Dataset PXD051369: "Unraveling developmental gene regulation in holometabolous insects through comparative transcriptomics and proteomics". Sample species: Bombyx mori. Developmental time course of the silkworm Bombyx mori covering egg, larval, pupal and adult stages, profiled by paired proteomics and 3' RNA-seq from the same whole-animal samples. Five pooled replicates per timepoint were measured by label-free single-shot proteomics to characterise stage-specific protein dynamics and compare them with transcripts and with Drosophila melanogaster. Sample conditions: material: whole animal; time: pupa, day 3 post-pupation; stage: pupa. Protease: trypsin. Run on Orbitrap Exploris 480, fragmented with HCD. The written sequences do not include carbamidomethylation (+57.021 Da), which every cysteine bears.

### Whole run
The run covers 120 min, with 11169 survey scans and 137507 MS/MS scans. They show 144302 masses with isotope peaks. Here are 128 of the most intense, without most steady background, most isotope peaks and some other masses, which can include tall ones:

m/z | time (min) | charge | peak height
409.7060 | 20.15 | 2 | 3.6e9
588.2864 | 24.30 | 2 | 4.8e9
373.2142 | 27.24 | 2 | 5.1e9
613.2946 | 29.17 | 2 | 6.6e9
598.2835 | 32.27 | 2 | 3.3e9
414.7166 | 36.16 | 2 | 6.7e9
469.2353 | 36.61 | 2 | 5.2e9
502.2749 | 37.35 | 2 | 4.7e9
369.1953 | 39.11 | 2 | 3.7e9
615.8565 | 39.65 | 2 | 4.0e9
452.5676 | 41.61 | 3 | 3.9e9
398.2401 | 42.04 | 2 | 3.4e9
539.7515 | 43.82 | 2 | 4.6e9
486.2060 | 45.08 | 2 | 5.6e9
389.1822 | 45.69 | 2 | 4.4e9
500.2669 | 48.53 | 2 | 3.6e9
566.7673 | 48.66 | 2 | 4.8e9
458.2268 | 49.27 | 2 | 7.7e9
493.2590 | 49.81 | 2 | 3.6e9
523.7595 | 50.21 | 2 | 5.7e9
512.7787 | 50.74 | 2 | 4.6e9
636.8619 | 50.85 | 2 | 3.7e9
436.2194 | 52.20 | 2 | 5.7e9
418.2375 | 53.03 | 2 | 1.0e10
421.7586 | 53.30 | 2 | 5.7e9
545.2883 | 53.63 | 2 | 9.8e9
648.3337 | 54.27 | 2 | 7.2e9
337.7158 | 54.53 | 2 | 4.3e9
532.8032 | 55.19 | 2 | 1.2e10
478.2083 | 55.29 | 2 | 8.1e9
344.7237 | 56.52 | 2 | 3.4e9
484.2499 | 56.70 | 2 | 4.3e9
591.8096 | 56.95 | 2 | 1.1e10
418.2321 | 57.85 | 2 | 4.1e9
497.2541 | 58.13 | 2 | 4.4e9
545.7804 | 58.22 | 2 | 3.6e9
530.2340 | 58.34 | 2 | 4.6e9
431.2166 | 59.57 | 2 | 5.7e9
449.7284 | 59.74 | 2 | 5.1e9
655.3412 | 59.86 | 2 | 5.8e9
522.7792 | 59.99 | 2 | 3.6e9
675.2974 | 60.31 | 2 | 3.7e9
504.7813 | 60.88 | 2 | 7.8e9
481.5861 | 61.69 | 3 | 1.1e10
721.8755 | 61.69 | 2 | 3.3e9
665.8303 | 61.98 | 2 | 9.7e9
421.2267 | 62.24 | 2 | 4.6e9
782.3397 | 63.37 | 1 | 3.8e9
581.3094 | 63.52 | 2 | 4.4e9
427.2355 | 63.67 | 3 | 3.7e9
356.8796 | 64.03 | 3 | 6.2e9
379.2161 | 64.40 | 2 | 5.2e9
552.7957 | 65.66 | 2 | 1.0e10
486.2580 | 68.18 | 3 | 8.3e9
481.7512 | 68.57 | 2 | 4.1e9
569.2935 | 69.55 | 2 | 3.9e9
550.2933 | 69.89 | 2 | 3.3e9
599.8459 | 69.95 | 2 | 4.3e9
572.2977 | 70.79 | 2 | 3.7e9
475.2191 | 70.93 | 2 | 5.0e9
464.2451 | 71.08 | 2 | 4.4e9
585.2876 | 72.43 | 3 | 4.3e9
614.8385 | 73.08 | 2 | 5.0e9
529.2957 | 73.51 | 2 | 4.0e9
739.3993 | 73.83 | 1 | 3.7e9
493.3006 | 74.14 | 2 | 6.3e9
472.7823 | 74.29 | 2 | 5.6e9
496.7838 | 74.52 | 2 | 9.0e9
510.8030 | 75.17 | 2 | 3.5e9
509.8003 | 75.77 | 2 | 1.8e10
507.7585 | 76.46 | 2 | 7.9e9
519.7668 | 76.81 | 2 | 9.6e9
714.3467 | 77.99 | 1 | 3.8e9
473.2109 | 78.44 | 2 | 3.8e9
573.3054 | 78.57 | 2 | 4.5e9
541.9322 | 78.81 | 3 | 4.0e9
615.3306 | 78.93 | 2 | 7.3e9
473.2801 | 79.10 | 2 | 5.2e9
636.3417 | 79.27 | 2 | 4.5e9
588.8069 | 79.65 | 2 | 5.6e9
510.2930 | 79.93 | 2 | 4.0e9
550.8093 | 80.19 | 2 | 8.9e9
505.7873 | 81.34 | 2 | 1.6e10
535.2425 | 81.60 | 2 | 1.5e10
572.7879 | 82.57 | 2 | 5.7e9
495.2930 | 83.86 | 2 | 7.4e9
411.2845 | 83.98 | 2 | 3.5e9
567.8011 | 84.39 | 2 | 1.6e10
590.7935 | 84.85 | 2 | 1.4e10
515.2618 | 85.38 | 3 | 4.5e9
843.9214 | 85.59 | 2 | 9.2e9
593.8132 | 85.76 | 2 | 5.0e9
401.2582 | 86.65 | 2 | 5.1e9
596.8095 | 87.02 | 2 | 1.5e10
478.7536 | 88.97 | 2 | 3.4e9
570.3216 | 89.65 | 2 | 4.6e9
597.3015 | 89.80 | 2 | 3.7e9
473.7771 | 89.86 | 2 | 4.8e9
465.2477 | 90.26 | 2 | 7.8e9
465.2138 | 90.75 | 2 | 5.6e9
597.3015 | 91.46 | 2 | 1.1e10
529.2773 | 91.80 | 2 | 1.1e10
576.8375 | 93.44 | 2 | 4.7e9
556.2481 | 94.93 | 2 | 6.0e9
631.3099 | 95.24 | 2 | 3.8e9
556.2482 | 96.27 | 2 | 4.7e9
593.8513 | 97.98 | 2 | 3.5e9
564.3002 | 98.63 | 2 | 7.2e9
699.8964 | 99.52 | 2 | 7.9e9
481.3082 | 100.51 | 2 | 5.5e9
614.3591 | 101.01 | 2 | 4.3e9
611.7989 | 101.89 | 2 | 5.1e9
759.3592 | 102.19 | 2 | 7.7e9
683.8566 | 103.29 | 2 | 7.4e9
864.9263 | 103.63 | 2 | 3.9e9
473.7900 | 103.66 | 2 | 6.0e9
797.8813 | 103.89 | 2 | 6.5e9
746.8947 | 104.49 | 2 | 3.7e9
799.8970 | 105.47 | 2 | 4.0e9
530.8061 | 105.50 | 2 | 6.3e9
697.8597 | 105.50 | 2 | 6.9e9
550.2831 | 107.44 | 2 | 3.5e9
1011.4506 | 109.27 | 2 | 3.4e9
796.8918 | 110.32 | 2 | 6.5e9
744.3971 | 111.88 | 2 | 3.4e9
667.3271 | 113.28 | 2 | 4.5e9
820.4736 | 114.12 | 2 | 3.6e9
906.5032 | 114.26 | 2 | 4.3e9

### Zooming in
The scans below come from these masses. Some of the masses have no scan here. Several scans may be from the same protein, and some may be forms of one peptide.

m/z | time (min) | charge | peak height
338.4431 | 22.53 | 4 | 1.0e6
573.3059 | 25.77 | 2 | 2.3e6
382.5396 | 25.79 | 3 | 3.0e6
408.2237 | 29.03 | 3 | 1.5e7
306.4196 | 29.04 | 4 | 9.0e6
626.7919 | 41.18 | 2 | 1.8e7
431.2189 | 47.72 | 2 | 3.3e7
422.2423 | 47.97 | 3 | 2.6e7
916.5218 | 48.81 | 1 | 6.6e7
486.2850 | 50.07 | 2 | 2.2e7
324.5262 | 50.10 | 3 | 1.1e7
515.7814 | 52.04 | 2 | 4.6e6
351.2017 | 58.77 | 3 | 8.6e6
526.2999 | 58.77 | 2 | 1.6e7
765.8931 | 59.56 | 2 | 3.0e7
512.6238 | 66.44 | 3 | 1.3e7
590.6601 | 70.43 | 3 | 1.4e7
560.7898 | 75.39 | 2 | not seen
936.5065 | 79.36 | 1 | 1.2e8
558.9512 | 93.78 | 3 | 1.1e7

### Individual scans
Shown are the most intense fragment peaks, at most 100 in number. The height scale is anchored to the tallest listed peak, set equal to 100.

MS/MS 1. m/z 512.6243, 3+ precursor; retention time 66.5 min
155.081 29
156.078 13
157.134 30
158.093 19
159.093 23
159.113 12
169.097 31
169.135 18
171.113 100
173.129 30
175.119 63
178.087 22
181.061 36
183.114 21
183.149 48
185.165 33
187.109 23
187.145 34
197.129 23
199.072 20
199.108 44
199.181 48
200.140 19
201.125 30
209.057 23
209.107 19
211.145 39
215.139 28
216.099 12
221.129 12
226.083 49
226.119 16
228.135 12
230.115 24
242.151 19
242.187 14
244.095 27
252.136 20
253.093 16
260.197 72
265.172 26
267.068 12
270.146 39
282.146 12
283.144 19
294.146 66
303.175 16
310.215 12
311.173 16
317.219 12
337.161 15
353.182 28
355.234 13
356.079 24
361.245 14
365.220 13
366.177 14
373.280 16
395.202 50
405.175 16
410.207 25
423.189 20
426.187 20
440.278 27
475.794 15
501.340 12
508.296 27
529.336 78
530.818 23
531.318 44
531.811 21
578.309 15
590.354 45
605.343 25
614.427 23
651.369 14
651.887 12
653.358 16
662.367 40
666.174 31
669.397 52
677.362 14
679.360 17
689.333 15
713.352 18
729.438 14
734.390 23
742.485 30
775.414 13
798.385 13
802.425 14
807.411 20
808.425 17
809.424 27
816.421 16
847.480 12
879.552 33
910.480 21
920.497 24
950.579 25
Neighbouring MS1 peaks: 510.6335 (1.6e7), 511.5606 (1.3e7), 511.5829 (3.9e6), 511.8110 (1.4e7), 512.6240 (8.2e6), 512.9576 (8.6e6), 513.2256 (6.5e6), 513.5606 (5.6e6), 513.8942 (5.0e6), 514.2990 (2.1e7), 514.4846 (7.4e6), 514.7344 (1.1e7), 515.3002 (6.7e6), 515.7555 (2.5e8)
Proposed sequence: ENLTQAHQLQLLK
Probability: 99%
Fragment matches: 187.15 is y3^2, 216.10 is a2, 226.08 is b2-18, 242.19 is y2-18, 244.10 is b2, 260.20 is y2, 373.28 is y3, 440.28 is y7^2, 475.79 is y8^2, 501.34 is y4, 531.32 is y9-17^2, 590.35 is y10^2, 614.43 is y5, 742.49 is y6, 879.55 is y7, 950.58 is y8

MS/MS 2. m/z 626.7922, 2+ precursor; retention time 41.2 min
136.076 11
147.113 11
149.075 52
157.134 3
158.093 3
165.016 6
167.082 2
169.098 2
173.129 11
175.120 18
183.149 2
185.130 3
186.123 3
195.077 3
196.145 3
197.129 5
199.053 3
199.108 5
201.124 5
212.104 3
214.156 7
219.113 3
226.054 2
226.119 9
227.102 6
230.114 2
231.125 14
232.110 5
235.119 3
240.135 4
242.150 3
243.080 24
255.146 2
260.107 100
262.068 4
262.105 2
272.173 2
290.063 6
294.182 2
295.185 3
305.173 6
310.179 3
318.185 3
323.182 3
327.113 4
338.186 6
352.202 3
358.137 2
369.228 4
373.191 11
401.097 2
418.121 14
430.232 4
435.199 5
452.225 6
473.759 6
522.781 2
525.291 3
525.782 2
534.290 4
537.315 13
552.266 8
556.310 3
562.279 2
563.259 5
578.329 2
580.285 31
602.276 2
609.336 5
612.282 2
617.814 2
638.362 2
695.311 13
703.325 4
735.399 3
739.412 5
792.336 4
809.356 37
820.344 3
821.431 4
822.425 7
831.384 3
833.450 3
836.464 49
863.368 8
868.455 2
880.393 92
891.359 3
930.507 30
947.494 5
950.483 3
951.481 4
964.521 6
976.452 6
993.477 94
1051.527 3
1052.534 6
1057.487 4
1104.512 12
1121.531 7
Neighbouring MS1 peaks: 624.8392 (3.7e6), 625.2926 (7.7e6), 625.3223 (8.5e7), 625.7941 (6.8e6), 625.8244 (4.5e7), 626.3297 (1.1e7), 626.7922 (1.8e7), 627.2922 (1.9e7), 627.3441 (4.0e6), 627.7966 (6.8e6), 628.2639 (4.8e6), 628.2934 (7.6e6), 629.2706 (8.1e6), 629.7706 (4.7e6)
Proposed sequence: MQIANDQNYR
Probability: 99%
Fragment matches: 136.08 is Y immonium, 157.13 is internal-IA-28, 158.09 is y1-17, 175.12 is y1, 185.13 is internal-IA, 214.16 is internal-QI-28, 232.11 is a2, 242.15 is internal-QI, 243.08 is b2-17, 260.11 is b2, 338.19 is y2, 358.14 is internal-NDQ, 373.19 is b3, 435.20 is y3-17, 452.23 is y3, 552.27 is y9-18^2, 562.28 is y4-18, 563.26 is y4-17, 580.29 is y4, 695.31 is y5, 792.34 is y6-17, 809.36 is y6, 863.37 is y7-17, 880.39 is y7, 976.45 is y8-17, 993.48 is y8, 1104.51 is y9-17, 1121.53 is y9

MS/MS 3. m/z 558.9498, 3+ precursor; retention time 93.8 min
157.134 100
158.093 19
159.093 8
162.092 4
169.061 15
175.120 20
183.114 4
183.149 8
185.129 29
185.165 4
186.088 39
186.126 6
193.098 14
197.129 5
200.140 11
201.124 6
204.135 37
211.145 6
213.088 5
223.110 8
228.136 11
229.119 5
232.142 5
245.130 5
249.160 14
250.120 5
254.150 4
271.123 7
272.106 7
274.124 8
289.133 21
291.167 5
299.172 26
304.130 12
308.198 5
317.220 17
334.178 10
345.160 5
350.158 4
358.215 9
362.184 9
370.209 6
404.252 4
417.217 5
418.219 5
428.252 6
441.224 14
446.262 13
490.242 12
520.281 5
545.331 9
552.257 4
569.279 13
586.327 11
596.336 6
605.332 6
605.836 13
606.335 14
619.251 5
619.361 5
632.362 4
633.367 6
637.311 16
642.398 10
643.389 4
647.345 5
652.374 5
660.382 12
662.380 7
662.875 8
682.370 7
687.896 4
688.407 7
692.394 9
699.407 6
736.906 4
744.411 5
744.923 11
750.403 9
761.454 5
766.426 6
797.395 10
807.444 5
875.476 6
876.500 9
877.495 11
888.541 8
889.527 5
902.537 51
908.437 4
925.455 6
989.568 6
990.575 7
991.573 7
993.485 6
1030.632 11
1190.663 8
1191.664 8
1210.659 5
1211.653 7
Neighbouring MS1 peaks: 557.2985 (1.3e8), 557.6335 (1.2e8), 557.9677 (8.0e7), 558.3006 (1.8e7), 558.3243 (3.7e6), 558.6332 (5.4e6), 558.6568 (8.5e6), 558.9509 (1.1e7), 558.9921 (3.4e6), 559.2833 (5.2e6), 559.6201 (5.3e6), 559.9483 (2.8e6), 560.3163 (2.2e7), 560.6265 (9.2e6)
Proposed sequence: [-17.0265]-QLHQFLQDLQHER
Probability: 99%
Fragment matches: 158.09 is y1-17, 175.12 is y1, 197.13 is a2, 345.16 is b3-17, 362.18 is b3, 441.22 is y3, 490.24 is b4, 552.26 is y4-17, 569.28 is y4, 637.31 is b5, 682.37 is y5, 750.40 is b6, 797.40 is y6, 908.44 is y7-17, 925.46 is y7, 993.49 is b8
Likely co-fragmented peptide: ALNALCKPLFVELGK [z=3] - 185.13 is b2, 204.14 is y2, 299.17 is b3, 317.22 is y3, 370.21 is b4, 446.26 is y4, 545.33 is y5, 902.54 is y8, 1030.63 is y9, 1190.66 is y10

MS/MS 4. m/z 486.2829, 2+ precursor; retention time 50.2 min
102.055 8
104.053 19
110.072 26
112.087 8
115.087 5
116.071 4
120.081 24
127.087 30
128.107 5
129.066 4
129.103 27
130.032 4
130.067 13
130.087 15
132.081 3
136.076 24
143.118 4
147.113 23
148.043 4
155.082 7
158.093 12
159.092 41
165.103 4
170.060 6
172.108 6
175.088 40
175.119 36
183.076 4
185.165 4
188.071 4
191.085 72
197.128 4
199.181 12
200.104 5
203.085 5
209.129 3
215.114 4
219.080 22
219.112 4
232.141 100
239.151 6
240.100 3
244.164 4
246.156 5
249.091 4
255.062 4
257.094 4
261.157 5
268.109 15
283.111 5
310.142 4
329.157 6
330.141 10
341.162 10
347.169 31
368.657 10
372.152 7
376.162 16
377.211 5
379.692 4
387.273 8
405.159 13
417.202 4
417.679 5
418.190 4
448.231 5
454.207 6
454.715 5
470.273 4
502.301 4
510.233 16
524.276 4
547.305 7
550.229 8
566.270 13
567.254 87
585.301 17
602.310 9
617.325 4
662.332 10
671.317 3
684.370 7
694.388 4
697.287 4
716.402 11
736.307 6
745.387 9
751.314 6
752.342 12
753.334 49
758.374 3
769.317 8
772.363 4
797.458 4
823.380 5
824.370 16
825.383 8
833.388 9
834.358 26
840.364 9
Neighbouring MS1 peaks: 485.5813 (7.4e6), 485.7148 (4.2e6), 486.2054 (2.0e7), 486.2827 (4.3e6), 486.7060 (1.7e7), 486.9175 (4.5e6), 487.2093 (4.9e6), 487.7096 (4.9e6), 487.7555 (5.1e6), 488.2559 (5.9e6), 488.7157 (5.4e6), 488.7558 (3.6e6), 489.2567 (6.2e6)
Proposed sequence: VRVDDVLR
Probability: 90%
Fragment matches: 112.09 is R-17 immonium, 158.09 is y1-17, 175.12 is y1, 239.15 is b2-17, 387.27 is y3, 470.27 is b4, 502.30 is y4, 585.30 is b5, 617.33 is y5, 684.37 is b6, 716.40 is y6, 797.46 is b7

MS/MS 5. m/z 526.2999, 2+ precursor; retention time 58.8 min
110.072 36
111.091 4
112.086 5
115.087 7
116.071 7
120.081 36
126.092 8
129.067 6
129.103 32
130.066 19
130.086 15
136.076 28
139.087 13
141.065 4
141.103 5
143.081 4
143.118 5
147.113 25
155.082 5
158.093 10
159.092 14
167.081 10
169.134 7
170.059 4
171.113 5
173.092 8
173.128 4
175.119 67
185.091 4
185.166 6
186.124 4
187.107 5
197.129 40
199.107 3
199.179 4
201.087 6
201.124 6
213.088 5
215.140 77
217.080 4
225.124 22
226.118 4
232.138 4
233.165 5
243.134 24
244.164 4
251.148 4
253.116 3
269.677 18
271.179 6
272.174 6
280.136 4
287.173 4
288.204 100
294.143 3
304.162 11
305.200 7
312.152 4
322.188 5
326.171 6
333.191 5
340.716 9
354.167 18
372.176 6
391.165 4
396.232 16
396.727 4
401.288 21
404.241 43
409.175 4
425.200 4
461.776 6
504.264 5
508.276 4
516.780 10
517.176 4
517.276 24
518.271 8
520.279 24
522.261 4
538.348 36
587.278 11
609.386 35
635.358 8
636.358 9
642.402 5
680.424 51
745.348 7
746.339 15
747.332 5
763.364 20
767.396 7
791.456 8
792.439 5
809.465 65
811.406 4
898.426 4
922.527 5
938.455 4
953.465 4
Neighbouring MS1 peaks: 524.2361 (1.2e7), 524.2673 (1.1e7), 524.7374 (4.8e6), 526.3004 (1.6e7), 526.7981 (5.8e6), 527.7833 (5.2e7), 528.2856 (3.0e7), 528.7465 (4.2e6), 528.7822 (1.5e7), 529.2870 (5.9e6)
Proposed sequence: ELEAAHLLR
Probability: 99%
Fragment matches: 110.07 is H immonium, 112.09 is R-17 immonium, 115.09 is internal-AA-28, 143.08 is internal-AA, 158.09 is y1-17, 173.09 is internal-EA-28, 175.12 is y1, 201.09 is internal-EA, 215.14 is a2, 225.12 is b2-18, 243.13 is b2, 269.68 is y4^2, 271.18 is y2-17, 288.20 is y2, 305.20 is y5^2, 322.19 is internal-AHL, 340.72 is y6^2, 354.17 is b3-18, 372.18 is b3, 396.23 is y7-18^2, 396.73 is y7-17^2, 401.29 is y3, 425.20 is b4-18, 461.78 is y8^2, 538.35 is y4, 609.39 is y5, 680.42 is y6, 791.46 is y7-18, 792.44 is y7-17, 809.47 is y7

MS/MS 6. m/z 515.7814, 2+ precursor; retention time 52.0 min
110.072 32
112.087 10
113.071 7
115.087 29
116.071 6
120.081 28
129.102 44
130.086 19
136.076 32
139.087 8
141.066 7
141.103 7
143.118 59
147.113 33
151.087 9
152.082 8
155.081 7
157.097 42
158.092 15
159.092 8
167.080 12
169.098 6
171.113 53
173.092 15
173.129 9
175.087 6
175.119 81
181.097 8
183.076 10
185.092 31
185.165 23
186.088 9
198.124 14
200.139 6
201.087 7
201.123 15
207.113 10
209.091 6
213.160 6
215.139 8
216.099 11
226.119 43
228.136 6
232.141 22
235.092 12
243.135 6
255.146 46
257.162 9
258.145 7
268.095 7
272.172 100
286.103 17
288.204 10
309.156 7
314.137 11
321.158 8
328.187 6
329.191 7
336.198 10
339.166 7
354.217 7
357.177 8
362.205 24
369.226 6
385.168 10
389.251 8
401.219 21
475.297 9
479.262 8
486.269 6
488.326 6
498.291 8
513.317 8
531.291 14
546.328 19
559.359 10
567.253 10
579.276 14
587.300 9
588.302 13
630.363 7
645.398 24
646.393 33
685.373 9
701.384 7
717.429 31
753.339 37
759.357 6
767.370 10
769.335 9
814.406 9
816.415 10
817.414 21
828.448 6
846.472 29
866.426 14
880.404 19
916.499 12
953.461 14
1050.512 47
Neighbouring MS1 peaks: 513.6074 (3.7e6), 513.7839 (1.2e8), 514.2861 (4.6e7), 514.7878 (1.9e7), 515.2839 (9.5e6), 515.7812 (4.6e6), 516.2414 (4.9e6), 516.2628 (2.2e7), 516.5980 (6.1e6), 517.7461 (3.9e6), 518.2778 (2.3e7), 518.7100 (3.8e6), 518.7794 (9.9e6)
Proposed sequence: [+42.0106]-AAEASAVLTR
Probability: 80%
Fragment matches: 112.09 is R-17 immonium, 157.10 is a2, 158.09 is y1-17, 167.08 is b2-18, 175.12 is y1, 185.09 is b2, 314.14 is b3, 357.18 is a4, 385.17 is b4, 389.25 is y3, 488.33 is y4, 559.36 is y5, 646.39 is y6, 717.43 is y7, 828.45 is y8-18, 846.47 is y8

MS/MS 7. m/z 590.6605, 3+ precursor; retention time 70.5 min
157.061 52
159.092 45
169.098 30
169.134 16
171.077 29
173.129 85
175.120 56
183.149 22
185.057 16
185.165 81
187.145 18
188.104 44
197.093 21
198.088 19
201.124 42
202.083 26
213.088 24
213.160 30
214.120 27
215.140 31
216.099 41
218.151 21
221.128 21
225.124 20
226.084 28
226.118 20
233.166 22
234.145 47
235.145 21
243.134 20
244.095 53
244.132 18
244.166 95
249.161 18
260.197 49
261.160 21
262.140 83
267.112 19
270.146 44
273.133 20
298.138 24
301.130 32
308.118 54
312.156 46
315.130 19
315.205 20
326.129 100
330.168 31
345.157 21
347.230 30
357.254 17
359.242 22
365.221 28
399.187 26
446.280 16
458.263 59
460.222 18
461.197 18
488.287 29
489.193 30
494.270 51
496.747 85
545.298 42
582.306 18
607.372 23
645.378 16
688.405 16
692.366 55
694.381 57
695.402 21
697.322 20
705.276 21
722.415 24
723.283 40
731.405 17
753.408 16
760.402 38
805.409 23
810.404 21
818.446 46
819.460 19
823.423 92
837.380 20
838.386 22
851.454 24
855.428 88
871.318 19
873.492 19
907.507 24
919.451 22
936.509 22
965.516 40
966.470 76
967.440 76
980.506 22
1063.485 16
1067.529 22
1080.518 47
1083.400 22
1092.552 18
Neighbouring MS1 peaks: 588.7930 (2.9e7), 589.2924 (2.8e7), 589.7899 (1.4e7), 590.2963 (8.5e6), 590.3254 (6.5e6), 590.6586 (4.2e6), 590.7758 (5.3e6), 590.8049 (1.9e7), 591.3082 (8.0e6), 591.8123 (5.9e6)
Proposed sequence: KVEHLSTTLDQAWLK selected as M+1
Probability: 60%
Fragment matches: 159.09 is W immonium, 260.20 is y2, 446.28 is y3, 494.27 is b4, 645.38 is y5, 694.38 is b6, 760.40 is y6, 873.49 is y7

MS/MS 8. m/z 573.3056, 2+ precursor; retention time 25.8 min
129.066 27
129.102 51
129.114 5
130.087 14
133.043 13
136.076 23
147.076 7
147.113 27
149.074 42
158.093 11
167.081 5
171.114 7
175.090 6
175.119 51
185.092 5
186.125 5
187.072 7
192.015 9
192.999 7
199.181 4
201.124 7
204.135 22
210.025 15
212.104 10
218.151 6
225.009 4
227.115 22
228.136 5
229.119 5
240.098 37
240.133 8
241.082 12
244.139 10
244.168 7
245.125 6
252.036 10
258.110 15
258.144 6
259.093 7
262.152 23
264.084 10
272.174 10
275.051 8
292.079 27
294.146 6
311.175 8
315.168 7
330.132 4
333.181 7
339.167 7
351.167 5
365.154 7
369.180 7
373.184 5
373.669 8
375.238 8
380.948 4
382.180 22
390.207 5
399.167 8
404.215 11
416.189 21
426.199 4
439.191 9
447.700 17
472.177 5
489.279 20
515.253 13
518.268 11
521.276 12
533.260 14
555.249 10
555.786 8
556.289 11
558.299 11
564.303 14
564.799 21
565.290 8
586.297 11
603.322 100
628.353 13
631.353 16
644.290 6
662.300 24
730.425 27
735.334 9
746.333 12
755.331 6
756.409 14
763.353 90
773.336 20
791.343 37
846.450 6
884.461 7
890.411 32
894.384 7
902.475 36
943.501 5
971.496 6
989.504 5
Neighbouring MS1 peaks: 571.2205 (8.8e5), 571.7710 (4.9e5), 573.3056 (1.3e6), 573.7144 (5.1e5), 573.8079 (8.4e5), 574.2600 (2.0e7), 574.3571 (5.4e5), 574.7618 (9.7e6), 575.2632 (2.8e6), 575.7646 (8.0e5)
Proposed sequence: SRGDVLQQSR
Probability: 99%
Fragment matches: 129.11 is R immonium, 158.09 is y1-17, 175.12 is y1, 227.12 is b2-17, 244.14 is b2, 245.13 is y2-17, 262.15 is y2, 373.18 is y3-17, 390.21 is y3, 399.17 is b4-17, 416.19 is b4, 515.25 is b5, 518.27 is y4, 521.28 is y9-17^2, 564.30 is prec-18^2, 564.80 is prec-17^2, 628.35 is b6, 631.35 is y5, 730.43 is y6, 756.41 is b7, 884.46 is b8, 902.48 is y8, 943.50 is a9, 971.50 is b9
Likely co-fragmented peptide: EQVEEEAEGK [z=2] - 147.11 is y1, 204.14 is y2, 258.11 is b2, 333.18 is y3, 404.22 is y4, 533.26 is y5, 662.30 is y6, 791.34 is y7, 890.41 is y8

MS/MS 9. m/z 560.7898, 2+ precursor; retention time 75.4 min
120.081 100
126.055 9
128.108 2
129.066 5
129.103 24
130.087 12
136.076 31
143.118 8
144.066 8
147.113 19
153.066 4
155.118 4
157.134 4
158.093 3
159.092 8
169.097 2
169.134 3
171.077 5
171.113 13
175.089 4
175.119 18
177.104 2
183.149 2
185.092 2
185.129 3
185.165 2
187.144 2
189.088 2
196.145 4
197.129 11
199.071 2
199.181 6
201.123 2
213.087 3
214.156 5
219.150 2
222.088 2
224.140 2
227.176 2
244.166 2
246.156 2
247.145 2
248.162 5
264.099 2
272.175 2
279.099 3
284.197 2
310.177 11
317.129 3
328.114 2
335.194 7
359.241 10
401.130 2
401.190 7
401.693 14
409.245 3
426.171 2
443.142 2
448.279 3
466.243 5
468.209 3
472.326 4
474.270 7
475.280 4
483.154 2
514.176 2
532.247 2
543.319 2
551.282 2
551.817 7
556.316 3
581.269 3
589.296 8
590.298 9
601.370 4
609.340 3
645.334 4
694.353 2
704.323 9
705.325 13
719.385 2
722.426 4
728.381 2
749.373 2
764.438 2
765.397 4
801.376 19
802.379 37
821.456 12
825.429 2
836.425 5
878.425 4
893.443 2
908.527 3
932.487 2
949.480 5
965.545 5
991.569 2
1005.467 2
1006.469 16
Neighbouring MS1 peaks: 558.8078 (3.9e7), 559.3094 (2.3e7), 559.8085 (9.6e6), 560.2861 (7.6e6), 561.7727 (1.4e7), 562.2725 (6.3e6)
Proposed sequence: QIEDWLSTK selected as M+1
Probability: 90%
Fragment matches: 129.10 is y1-18, 130.09 is y1-17, 147.11 is y1, 159.09 is W immonium, 214.16 is a2, 224.14 is b2-18, 248.16 is y2, 335.19 is y3, 448.28 is y4, 468.21 is b4-18, 551.28 is prec-18^2, 878.43 is y7

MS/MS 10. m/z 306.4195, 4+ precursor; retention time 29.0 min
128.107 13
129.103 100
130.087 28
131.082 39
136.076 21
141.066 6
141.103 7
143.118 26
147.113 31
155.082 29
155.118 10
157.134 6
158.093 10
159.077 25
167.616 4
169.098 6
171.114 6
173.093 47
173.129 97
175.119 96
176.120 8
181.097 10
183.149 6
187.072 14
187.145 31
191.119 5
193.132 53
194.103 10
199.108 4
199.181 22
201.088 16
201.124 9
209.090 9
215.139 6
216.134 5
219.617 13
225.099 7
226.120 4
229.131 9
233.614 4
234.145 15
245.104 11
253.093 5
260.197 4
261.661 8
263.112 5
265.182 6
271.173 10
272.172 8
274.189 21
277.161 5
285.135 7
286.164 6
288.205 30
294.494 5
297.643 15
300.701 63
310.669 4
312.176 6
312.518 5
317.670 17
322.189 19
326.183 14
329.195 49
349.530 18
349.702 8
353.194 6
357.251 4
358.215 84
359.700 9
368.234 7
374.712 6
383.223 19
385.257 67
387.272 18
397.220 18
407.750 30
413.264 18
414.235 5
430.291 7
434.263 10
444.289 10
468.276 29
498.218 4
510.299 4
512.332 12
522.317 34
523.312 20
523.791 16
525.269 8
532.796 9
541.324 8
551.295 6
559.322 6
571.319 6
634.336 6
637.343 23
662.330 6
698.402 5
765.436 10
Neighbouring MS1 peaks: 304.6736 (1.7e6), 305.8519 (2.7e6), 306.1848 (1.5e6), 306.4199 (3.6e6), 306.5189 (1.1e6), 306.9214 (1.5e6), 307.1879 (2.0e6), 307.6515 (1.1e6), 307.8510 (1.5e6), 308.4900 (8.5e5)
Proposed sequence: SAEGLKDHPLR
Probability: 99%
Fragment matches: 131.08 is a2, 141.07 is b2-18, 158.09 is y1-17, 159.08 is b2, 175.12 is y1, 193.13 is y3^2, 261.66 is y4^2, 288.21 is y2, 312.52 is y8^3, 368.23 is y3-17, 374.71 is y6-17^2, 383.22 is y6^2, 385.26 is y3, 414.24 is internal-GLKD, 468.28 is y8^2, 522.32 is y4, 523.79 is y9-18^2, 532.80 is y9^2, 637.34 is y5, 765.44 is y6

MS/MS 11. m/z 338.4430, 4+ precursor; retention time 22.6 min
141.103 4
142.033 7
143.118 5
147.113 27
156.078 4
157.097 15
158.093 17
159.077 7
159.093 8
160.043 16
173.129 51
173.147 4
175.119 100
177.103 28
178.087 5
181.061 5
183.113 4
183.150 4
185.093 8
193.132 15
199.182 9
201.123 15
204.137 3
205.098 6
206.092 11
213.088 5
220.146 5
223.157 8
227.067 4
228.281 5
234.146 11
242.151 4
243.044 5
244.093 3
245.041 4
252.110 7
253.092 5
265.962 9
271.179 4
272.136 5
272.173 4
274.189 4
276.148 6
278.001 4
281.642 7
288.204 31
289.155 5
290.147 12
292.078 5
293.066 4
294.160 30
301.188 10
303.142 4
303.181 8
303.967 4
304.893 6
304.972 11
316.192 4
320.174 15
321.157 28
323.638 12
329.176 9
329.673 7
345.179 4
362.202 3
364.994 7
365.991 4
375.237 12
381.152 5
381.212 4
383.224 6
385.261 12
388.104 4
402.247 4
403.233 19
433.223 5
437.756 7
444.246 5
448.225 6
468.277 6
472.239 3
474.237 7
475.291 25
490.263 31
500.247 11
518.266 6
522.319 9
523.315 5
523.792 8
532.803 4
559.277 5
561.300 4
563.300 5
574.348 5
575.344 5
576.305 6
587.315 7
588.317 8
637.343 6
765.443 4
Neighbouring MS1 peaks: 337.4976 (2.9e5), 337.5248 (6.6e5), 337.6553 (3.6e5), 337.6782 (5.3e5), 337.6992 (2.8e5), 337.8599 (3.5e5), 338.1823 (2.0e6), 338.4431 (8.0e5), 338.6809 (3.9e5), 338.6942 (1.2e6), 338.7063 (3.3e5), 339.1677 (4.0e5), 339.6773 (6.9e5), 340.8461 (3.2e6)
Compared with scan 10, this peptide measures about 128.09 Da heavier. Shared peaks include scan 10's y3, y3^2, y4, y5, y6, y6^2, y8^2 and y9^2.
Proposed sequence: KSAEGLKDHPLR
Probability: 99%
Fragment matches: 158.09 is y1-17, 175.12 is y1, 193.13 is y3^2, 271.18 is y2-17, 288.20 is y2, 383.22 is y6^2, 385.26 is y3, 468.28 is y8^2, 522.32 is y4, 523.79 is y9-18^2, 532.80 is y9^2, 637.34 is y5, 765.44 is y6

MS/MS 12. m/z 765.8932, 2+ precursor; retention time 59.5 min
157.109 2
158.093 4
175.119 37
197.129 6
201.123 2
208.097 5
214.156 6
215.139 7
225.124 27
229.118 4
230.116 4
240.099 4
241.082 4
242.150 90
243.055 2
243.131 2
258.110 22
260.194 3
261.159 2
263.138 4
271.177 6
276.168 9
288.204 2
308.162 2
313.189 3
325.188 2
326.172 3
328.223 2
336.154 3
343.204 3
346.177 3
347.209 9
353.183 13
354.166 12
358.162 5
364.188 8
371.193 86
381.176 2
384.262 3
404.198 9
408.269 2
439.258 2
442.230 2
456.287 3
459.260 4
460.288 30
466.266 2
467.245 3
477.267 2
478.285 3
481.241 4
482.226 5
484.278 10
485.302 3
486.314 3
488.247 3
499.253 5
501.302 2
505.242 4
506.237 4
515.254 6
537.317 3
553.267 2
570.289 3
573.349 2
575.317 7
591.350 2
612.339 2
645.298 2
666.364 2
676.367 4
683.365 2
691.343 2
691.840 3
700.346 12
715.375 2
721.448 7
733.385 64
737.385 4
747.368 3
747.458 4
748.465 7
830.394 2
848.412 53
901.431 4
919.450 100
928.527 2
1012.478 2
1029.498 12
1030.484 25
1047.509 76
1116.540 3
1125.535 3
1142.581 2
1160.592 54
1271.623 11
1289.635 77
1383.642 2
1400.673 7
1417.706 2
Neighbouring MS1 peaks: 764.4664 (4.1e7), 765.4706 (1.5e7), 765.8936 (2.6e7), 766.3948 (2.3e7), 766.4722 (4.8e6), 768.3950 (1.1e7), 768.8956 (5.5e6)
Proposed sequence: IQELQADGTDLATR
Probability: 99%
Fragment matches: 157.11 is y1-18, 158.09 is y1-17, 175.12 is y1, 201.12 is internal-DL-28, 214.16 is a2, 225.12 is b2-17, 229.12 is internal-DL, 230.12 is internal-QE-28, 240.10 is internal-QE-18, 242.15 is b2, 258.11 is internal-QE, 276.17 is y2, 313.19 is internal-LQA, 353.18 is b3-18, 354.17 is b3-17, 371.19 is b3, 442.23 is internal-ELQA, 460.29 is y4, 466.27 is b4-18, 484.28 is b4, 499.25 is internal-QELQ, 515.25 is y10-18^2, 575.32 is y5, 612.34 is b5, 676.37 is y6, 700.35 is y13-18^2, 715.38 is y7-18, 733.39 is y7, 848.41 is y8, 901.43 is y9-18, 919.45 is y9, 1029.50 is y10-18, 1030.48 is y10-17, 1047.51 is y10, 1142.58 is y11-18, 1160.59 is y11, 1271.62 is y12-18, 1289.64 is y12, 1400.67 is y13-17, 1417.71 is y13

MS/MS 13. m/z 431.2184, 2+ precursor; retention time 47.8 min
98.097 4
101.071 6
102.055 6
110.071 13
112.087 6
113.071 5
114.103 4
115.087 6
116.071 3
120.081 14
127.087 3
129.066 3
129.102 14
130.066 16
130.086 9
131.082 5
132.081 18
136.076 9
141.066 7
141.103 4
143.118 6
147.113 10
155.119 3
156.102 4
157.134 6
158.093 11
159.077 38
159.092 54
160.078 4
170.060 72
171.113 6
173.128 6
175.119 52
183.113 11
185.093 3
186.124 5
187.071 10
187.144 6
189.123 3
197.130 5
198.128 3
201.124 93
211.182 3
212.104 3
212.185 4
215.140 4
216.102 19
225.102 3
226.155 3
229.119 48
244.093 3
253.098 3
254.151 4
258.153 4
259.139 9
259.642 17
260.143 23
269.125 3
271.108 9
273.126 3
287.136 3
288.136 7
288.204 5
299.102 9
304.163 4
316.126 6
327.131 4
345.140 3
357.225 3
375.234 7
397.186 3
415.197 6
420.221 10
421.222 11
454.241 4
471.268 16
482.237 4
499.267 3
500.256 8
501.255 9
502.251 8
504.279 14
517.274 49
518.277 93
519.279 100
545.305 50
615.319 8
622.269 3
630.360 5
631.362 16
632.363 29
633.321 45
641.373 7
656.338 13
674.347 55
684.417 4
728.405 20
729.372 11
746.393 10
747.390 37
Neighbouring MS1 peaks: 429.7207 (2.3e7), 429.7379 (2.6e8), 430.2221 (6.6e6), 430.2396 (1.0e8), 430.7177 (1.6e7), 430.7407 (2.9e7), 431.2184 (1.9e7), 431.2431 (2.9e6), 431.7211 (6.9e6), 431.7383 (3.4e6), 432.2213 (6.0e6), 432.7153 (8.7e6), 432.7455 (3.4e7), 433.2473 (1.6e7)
Proposed sequence: DIEESLR
Probability: 99%
Fragment matches: 102.06 is E immonium, 112.09 is R-17 immonium, 158.09 is y1-17, 175.12 is y1, 201.12 is a2, 229.12 is b2, 288.20 is y2, 357.23 is y3-18, 375.23 is y3, 504.28 is y4, 633.32 is y5, 729.37 is y6-17

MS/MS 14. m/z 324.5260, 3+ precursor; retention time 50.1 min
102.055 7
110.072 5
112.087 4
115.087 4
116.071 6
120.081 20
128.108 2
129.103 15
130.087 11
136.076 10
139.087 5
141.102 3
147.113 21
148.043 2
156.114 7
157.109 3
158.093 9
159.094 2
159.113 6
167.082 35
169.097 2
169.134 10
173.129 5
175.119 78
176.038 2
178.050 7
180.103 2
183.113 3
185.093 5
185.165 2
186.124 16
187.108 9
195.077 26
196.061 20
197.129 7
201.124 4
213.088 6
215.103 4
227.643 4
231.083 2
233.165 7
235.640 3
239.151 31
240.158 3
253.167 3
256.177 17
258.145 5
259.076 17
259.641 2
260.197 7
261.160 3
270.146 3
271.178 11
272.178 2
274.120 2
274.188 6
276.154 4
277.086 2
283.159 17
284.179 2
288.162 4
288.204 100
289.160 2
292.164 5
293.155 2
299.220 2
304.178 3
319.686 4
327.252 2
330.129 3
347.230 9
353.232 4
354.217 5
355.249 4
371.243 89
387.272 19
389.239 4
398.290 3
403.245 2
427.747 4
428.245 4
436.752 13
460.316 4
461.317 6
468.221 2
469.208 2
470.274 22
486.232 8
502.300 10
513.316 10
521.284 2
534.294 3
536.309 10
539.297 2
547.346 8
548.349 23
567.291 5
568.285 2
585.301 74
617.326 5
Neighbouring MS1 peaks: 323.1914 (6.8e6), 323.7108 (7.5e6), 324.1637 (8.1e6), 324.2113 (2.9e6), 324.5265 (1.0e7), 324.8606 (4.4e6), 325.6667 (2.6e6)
Same neutral mass as scan 4, in a different charge state and at about the same time. Shared peaks include that scan's b4, b5, y1, y3, y4 and y5.
Proposed sequence: VRVDDVLR
Probability: 99%
Fragment matches: 112.09 is R-17 immonium, 120.08 is b2-17^2, 157.11 is y1-18, 158.09 is y1-17, 159.09 is y1-17 M+1, 175.12 is y1, 187.11 is internal-VD-28, 215.10 is internal-VD, 235.64 is b4^2, 239.15 is b2-17, 256.18 is b2, 271.18 is y2-17, 288.20 is y2, 293.16 is b5^2, 327.25 is a3, 330.13 is internal-VDD, 355.25 is b3, 387.27 is y3, 427.75 is y7-18^2, 436.75 is y7^2, 470.27 is b4, 486.23 is internal-RVDD, 502.30 is y4, 567.29 is b5-18, 585.30 is b5, 617.33 is y5

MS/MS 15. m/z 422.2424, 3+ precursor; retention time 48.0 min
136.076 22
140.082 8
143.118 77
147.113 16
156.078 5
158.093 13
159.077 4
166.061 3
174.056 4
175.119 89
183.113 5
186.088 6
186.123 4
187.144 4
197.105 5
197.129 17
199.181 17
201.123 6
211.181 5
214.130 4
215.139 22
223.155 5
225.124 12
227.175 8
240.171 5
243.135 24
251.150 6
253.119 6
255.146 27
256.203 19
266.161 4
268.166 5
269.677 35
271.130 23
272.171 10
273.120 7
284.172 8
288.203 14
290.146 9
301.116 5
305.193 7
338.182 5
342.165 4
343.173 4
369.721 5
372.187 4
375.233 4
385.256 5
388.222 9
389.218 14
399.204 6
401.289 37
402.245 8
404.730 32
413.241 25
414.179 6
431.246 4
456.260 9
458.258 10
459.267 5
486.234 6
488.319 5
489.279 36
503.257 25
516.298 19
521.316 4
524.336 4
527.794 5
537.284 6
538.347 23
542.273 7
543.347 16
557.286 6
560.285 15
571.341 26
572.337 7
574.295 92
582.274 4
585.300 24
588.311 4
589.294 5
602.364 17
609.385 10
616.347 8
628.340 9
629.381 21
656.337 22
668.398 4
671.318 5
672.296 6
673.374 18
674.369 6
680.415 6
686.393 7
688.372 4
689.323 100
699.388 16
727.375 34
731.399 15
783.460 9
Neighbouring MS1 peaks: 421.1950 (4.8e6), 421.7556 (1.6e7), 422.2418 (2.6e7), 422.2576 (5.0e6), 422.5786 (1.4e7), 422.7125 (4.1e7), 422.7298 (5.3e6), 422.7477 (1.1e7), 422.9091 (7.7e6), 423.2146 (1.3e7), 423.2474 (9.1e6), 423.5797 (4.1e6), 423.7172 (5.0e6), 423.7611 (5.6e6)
Compared with scan 5, this peptide measures about 213.12 Da heavier. Shared peaks include that scan's y1, y2, y3, y4, y4^2, y5, y5^2 and y6. Shifted by that mass: that scan's b2 to 456.26 (b4 here), b3 to 585.30 (b5 here).
Proposed sequence: GRELEAAHLLR
Probability: 99%
Fragment matches: 158.09 is y1-17, 175.12 is y1, 197.11 is b2-17, 214.13 is b2, 269.68 is y4^2, 288.20 is y2, 305.19 is y5^2, 343.17 is b3, 401.29 is y3, 456.26 is b4, 521.32 is y4-17, 538.35 is y4, 585.30 is b5, 609.39 is y5, 628.34 is a6, 656.34 is b6, 680.42 is y6, 727.38 is b7

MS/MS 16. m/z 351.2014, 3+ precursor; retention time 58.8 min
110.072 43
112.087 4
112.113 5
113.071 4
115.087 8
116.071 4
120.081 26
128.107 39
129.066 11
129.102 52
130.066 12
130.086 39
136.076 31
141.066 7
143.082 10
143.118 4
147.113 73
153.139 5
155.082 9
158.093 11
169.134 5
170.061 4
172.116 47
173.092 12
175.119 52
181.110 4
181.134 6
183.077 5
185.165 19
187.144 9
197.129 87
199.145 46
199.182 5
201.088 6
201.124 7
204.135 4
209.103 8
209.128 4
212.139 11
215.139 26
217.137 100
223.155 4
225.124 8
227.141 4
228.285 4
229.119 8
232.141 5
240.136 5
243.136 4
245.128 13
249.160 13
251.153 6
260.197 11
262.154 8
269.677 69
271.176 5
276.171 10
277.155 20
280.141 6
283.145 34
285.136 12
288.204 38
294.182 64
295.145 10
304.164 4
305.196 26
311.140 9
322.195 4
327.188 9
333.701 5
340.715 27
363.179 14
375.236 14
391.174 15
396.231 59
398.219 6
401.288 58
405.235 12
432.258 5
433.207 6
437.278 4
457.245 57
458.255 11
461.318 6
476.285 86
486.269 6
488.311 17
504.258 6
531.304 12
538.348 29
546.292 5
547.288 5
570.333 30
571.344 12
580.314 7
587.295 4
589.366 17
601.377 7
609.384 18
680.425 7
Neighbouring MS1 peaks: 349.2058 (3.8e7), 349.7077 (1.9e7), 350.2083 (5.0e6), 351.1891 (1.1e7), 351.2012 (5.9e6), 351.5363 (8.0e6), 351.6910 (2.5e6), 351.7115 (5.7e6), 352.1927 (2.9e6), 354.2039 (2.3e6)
Same neutral mass as scan 5, in a different charge state and at about the same time. Recurring here: scan 5's y2, y3, y4, y4^2, y5, y5^2, y6 and y6^2.
Proposed sequence: ELEAAHLLR
Probability: 99%
Fragment matches: 110.07 is H immonium, 112.09 is R-17 immonium, 158.09 is y1-17, 175.12 is y1, 215.14 is a2, 225.12 is b2-18, 243.14 is b2, 269.68 is y4^2, 271.18 is y2-17, 280.14 is internal-AAH, 288.20 is y2, 305.20 is y5^2, 340.72 is y6^2, 396.23 is y7-18^2, 401.29 is y3, 405.24 is y7^2, 538.35 is y4, 609.38 is y5, 680.43 is y6

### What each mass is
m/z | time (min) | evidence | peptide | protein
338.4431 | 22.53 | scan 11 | KSAEGLKDHPLR | Karst (A0A8R2M7B4)
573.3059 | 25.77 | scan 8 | SRGDVLQQSR | Karst (A0A8R2M7B4)
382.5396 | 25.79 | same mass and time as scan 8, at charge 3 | SRGDVLQQSR | Karst (A0A8R2M7B4)
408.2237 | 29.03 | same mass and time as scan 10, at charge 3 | SAEGLKDHPLR | Karst (A0A8R2M7B4)
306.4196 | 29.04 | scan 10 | SAEGLKDHPLR | Karst (A0A8R2M7B4)
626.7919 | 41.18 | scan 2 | MQIANDQNYR | Karst (A0A8R2M7B4)
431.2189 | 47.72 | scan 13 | DIEESLR | Karst (A0A8R2M7B4)
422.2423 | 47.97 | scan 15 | GRELEAAHLLR | Karst (A0A8R2M7B4)
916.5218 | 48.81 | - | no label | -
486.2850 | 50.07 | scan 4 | VRVDDVLR | Karst (A0A8R2M7B4)
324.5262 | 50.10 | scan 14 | VRVDDVLR | Karst (A0A8R2M7B4)
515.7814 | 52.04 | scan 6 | [+42.0106]-AAEASAVLTR (uncertain) | Karst (A0A8R2M7B4), if the peptide is right
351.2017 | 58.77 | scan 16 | ELEAAHLLR | Karst (A0A8R2M7B4)
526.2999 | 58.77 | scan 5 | ELEAAHLLR | Karst (A0A8R2M7B4)
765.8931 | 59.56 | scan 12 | IQELQADGTDLATR | Karst (A0A8R2M7B4)
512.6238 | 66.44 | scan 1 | ENLTQAHQLQLLK | Karst (A0A8R2M7B4)
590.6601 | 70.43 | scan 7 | KVEHLSTTLDQAWLK selected as M+1 (uncertain) | Karst (A0A8R2M7B4), if the peptide is right
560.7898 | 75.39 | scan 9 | QIEDWLSTK selected as M+1 | Karst (A0A8R2M7B4)
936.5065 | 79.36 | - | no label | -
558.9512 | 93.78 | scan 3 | [-17.0265]-QLHQFLQDLQHER | Karst (A0A8R2M7B4)

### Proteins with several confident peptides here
- Scans 1, 2, 3, 4, 5, 8, 9, 10, 11, 12, 13, 14, 15 and 16: 12 peptides of Karst (A0A8R2M7B4). These scans cover residues 2518-2528, 2545-2558, 2565-2571, 2684-2696, 2701-2709, 2751-2770, 2781-2803 and 2810-2819 of its 4123 residues. Scans 6 and 7 may belong here too.